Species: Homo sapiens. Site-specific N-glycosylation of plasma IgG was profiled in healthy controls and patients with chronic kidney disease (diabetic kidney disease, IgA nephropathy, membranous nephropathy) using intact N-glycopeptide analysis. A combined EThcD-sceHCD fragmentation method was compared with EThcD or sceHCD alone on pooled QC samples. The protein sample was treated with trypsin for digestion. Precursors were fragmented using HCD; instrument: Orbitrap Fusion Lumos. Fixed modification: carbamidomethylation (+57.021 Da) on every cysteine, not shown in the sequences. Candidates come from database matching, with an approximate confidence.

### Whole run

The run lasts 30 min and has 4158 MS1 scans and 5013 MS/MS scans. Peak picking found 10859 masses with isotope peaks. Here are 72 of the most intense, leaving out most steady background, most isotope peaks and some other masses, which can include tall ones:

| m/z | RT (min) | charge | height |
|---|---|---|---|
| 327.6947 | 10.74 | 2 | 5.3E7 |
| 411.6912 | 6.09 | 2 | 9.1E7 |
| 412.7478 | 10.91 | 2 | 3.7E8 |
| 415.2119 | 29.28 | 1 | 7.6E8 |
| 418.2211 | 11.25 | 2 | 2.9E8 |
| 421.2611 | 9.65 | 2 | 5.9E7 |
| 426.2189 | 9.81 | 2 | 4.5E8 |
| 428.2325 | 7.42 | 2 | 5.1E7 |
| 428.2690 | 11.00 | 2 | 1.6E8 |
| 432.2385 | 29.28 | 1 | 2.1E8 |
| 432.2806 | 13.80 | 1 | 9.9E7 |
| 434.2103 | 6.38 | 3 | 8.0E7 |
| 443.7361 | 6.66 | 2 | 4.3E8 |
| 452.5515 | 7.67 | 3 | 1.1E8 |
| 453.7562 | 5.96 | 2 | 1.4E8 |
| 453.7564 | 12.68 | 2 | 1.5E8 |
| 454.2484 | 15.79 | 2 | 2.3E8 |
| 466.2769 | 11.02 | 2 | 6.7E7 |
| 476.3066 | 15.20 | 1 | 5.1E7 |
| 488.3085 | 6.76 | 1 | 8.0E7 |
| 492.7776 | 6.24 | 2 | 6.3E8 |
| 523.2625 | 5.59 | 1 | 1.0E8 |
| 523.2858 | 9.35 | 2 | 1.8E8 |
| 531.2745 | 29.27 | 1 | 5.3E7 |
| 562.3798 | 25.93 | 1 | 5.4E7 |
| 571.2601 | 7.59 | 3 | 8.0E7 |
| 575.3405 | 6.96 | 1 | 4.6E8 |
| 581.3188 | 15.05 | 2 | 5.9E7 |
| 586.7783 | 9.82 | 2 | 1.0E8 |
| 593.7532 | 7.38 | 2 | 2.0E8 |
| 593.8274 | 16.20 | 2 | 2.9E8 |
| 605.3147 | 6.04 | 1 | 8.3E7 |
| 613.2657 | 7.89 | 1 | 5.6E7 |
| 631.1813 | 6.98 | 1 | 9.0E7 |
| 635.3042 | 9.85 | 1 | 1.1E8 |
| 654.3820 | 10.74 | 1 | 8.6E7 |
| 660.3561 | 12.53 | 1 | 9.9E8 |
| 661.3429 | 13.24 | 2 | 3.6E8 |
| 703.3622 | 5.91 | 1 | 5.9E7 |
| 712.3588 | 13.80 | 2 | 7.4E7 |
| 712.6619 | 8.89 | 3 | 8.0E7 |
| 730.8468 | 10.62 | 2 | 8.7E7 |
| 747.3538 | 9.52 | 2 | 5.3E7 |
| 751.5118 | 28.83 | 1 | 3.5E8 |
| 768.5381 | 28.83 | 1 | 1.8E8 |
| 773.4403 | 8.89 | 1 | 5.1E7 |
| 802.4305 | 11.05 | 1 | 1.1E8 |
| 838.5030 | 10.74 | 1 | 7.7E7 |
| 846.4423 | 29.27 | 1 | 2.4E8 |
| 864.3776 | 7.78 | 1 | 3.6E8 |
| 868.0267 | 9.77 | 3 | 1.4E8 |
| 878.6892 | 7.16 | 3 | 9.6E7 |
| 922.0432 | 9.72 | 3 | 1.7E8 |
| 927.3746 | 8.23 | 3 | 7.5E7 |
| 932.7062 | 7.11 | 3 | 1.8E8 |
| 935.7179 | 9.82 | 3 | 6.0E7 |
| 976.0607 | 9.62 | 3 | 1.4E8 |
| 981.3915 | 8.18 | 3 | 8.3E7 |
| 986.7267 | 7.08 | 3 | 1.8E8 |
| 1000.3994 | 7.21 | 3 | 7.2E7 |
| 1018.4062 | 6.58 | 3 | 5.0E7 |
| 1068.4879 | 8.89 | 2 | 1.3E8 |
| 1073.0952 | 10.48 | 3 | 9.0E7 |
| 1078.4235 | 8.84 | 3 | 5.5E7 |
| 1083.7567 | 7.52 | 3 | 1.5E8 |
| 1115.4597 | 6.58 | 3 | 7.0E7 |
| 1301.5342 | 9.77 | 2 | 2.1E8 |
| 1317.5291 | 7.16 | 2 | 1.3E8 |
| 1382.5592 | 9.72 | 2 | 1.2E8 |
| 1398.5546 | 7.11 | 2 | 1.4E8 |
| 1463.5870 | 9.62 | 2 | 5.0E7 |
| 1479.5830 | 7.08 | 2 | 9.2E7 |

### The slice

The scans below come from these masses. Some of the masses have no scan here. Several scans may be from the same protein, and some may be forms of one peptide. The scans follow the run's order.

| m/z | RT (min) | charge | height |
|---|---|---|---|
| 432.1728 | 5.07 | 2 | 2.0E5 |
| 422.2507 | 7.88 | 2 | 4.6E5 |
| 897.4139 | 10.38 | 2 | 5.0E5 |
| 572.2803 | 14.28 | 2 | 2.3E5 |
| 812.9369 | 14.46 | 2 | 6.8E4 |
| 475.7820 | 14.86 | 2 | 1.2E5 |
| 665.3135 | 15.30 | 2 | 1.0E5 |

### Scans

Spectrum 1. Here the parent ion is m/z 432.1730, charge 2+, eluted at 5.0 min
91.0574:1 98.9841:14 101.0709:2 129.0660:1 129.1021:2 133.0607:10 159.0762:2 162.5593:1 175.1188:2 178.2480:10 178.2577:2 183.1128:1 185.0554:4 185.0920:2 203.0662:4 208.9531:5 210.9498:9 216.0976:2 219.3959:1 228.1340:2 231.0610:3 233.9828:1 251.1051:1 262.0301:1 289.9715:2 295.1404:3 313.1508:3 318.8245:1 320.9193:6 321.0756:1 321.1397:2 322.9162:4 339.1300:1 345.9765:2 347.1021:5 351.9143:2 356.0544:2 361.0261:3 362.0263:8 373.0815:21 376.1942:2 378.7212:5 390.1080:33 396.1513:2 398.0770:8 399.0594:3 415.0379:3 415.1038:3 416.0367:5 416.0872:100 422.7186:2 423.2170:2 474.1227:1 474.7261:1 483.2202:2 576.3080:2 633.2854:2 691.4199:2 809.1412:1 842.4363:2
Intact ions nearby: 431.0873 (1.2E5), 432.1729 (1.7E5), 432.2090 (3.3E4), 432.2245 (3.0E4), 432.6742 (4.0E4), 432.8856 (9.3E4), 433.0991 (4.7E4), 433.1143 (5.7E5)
Proposed sequence: unidentified

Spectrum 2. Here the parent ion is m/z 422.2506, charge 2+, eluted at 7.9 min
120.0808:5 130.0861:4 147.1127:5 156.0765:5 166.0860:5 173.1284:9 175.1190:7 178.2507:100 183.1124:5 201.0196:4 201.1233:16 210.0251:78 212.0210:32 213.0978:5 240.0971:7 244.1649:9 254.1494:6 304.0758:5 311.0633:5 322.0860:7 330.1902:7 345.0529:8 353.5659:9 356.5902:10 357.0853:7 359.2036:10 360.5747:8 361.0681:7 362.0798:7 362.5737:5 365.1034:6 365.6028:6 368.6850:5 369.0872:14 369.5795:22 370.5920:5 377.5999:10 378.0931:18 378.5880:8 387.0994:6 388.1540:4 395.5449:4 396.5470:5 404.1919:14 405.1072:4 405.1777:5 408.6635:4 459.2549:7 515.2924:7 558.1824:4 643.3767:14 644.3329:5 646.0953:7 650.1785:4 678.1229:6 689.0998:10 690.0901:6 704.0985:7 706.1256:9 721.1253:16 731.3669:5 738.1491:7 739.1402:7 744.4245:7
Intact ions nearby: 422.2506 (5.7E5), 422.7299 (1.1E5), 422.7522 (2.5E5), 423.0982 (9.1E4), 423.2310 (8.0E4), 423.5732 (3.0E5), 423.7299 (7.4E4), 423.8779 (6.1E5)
Proposed sequence: SLKGVDPK
Estimated confidence: 0.40
Alternative assignments: VQTGTIPK [0.05]
More than one peptide fits the precursor and some of the fragments.
Matched peaks, assuming the first: 130.0861 [y1-NH3] | 147.1127 [y1] | 173.1284 [a2] | 183.1124 [b2-H2O] | 201.1233 [b2] | 244.1649 [y2] | 643.3767 [y6]

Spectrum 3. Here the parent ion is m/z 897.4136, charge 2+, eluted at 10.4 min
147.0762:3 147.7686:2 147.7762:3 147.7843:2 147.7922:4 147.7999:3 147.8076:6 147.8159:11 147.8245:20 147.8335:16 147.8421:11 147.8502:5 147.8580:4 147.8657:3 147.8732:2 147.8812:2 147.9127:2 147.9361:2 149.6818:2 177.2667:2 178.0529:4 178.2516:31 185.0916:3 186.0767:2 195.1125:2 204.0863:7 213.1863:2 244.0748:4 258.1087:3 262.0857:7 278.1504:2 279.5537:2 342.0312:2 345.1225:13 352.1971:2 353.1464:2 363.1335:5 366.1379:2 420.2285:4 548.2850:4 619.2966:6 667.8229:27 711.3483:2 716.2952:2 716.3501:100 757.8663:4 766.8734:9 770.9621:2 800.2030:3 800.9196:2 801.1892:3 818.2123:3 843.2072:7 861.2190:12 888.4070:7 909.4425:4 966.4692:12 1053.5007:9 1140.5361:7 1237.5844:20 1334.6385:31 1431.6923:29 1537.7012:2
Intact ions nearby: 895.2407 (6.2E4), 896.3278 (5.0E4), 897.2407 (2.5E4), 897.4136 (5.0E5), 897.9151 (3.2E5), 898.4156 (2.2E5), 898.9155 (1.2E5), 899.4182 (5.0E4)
Proposed sequence: CTTPPPSSGPTYQCLK
Estimated confidence: 0.99
Alternative assignments: none
Matched peaks: 185.0916 [PS internal] | 195.1125 [PP internal] | 244.0748 [b2-H2O] | 262.0857 [b2] | 345.1225 [b3-H2O] | 363.1335 [b3] | 420.2285 [y3] | 548.2850 [y4] | 619.2966 [y11^2+] | 667.8229 [y12^2+] | 711.3483 [y5] | 716.3501 [y13^2+] | 757.8663 [y14-H2O^2+] | 766.8734 [y14^2+] | 888.4070 [parent-H2O^2+] | 909.4425 [y7] | 966.4692 [y8] | 1053.5007 [y9] | 1140.5361 [y10] | 1237.5844 [y11] | 1334.6385 [y12] | 1431.6923 [y13]

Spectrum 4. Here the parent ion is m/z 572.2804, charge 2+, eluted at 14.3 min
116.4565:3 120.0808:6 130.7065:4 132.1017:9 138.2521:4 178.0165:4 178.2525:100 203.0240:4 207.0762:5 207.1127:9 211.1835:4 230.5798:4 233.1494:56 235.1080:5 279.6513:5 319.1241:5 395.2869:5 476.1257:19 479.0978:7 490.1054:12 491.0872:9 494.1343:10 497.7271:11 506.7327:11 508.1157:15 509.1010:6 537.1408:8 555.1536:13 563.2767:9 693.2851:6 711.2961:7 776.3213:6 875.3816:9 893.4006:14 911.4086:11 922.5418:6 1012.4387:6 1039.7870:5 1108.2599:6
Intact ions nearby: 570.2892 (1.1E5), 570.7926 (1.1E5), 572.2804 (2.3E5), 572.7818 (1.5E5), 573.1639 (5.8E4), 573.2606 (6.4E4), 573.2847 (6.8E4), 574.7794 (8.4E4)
Proposed sequence: FSGSSSGTTVTL
Estimated confidence: 0.85
Alternative assignments: none
Matched peaks: 120.0808 [imm. F] | 132.1017 [y1] | 207.1127 [a2] | 233.1494 [y2] | 235.1080 [b2] | 319.1241 [SGSS internal] | 563.2767 [parent-H2O^2+] | 693.2851 [b8-H2O] | 711.2961 [b8] | 893.4006 [b10-H2O] | 911.4086 [b10]

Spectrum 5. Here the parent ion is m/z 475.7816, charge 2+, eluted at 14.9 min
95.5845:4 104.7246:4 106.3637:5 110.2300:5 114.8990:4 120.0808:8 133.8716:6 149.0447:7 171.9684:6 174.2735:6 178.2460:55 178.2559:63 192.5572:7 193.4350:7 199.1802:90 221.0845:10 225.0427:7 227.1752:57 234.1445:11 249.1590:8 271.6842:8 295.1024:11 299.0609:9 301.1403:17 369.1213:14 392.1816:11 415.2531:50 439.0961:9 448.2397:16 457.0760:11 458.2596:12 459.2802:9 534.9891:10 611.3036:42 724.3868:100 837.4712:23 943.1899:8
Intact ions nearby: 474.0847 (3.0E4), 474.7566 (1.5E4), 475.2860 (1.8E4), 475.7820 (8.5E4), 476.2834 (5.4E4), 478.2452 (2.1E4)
Proposed sequence: LLVLDYSK
Estimated confidence: 0.35
Alternative assignments: LLLDSYVK [0.20]
More than one peptide fits the precursor and some of the fragments.
Matched peaks, assuming the first: 199.1802 [a2] | 227.1752 [b2] | 234.1445 [y2] | 392.1816 [LDY internal] | 724.3868 [y6] | 837.4712 [y7]

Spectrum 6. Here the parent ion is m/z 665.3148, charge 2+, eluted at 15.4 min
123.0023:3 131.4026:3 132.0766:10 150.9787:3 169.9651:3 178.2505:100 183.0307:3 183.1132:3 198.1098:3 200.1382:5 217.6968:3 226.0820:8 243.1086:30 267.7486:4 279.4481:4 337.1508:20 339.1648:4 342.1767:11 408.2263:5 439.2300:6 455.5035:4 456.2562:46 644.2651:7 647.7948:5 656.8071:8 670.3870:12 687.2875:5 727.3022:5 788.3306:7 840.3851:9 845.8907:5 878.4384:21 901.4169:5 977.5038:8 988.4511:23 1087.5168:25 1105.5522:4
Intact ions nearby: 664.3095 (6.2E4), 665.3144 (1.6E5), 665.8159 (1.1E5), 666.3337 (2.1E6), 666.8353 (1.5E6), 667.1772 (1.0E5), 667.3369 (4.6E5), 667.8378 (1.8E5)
Proposed sequence: GNAVVTVSGHTCQ
Estimated confidence: 0.25
Alternative assignments: GNVAVTVSGHTCQ [0.05]
These differ by one swap of neighbours.
Matched peaks, assuming the first: 226.0820 [b3-NH3] | 243.1086 [b3] | 342.1767 [b4] | 788.3306 [y7] | 988.4511 [y9] | 1087.5168 [y10]

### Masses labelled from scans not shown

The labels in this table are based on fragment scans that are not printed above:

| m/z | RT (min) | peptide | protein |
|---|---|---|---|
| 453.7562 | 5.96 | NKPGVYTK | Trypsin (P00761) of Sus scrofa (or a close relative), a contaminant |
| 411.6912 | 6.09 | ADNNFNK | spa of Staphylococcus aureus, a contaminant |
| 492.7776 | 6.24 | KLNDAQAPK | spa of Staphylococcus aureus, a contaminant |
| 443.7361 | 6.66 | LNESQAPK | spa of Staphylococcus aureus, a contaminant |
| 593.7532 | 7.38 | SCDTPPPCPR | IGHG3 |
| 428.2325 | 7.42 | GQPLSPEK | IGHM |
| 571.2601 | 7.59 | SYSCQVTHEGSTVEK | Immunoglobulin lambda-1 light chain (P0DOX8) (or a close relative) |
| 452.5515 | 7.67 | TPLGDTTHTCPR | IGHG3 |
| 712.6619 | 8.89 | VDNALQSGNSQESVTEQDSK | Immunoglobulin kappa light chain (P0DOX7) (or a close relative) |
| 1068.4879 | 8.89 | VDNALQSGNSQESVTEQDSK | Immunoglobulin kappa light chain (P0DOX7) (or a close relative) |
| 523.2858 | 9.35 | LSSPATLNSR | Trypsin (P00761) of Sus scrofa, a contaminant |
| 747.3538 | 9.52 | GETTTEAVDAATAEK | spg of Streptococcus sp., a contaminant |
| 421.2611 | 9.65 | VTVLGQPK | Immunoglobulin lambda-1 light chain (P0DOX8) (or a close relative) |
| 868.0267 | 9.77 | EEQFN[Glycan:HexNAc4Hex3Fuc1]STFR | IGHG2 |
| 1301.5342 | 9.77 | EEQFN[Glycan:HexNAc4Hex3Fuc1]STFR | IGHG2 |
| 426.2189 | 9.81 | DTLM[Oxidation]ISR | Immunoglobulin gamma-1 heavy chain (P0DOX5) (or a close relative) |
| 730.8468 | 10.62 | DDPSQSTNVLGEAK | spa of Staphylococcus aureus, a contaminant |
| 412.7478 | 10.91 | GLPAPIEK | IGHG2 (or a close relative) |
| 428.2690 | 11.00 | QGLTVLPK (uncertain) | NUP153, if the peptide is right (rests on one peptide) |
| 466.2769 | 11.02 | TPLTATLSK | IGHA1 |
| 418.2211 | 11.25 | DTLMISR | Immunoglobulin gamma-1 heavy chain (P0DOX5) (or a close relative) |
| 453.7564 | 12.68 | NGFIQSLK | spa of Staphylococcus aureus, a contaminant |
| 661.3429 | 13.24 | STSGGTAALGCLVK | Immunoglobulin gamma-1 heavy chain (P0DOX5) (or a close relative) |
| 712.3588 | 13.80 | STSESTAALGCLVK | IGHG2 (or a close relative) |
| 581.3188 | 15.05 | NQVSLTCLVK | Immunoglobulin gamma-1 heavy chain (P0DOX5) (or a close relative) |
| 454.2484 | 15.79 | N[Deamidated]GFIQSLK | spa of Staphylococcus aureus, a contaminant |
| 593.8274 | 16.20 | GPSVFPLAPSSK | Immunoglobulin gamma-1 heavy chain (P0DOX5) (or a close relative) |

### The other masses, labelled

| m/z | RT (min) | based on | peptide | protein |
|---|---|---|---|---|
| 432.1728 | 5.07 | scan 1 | unlabelled | - |
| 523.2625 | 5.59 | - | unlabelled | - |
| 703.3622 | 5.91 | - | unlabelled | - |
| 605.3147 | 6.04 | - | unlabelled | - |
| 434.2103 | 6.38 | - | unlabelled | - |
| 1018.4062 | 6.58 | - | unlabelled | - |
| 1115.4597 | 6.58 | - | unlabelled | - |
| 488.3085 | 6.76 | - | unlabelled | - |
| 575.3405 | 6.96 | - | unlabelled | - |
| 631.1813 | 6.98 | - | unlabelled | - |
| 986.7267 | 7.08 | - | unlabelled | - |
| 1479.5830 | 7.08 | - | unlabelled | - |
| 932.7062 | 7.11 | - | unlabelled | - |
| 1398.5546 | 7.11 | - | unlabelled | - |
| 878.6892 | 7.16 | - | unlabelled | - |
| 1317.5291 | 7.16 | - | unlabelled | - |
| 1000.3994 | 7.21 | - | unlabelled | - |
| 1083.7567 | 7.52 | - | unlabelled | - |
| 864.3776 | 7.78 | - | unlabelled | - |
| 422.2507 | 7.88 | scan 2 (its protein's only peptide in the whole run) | SLKGVDPK (only a guess) | RPL29, if the peptide is right (rests on one peptide) |
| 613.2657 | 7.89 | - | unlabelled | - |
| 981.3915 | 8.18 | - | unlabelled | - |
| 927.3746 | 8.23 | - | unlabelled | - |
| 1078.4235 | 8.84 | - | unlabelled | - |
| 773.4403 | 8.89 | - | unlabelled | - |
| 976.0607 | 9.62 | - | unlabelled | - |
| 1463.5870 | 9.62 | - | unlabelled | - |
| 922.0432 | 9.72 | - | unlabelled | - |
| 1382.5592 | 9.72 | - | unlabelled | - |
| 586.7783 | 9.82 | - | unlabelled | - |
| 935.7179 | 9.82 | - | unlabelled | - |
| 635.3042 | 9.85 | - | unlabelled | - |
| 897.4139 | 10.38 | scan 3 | CTTPPPSSGPTYQCLK | PLG |
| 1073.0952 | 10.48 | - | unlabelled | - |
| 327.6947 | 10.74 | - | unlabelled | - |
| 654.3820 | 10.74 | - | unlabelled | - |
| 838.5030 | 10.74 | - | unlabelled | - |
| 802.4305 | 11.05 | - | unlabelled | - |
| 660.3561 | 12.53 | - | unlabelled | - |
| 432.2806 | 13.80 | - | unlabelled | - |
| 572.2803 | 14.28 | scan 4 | FSGSSSGTTVTL | IGLV3-27 (or a close relative) |
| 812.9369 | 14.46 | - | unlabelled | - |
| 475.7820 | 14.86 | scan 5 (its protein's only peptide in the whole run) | LLVLDYSK (only a guess) | CPS1, if the peptide is right (rests on one peptide) |
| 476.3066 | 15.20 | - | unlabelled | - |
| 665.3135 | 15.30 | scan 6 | GNAVVTVSGHTCQ (only a guess) | - |
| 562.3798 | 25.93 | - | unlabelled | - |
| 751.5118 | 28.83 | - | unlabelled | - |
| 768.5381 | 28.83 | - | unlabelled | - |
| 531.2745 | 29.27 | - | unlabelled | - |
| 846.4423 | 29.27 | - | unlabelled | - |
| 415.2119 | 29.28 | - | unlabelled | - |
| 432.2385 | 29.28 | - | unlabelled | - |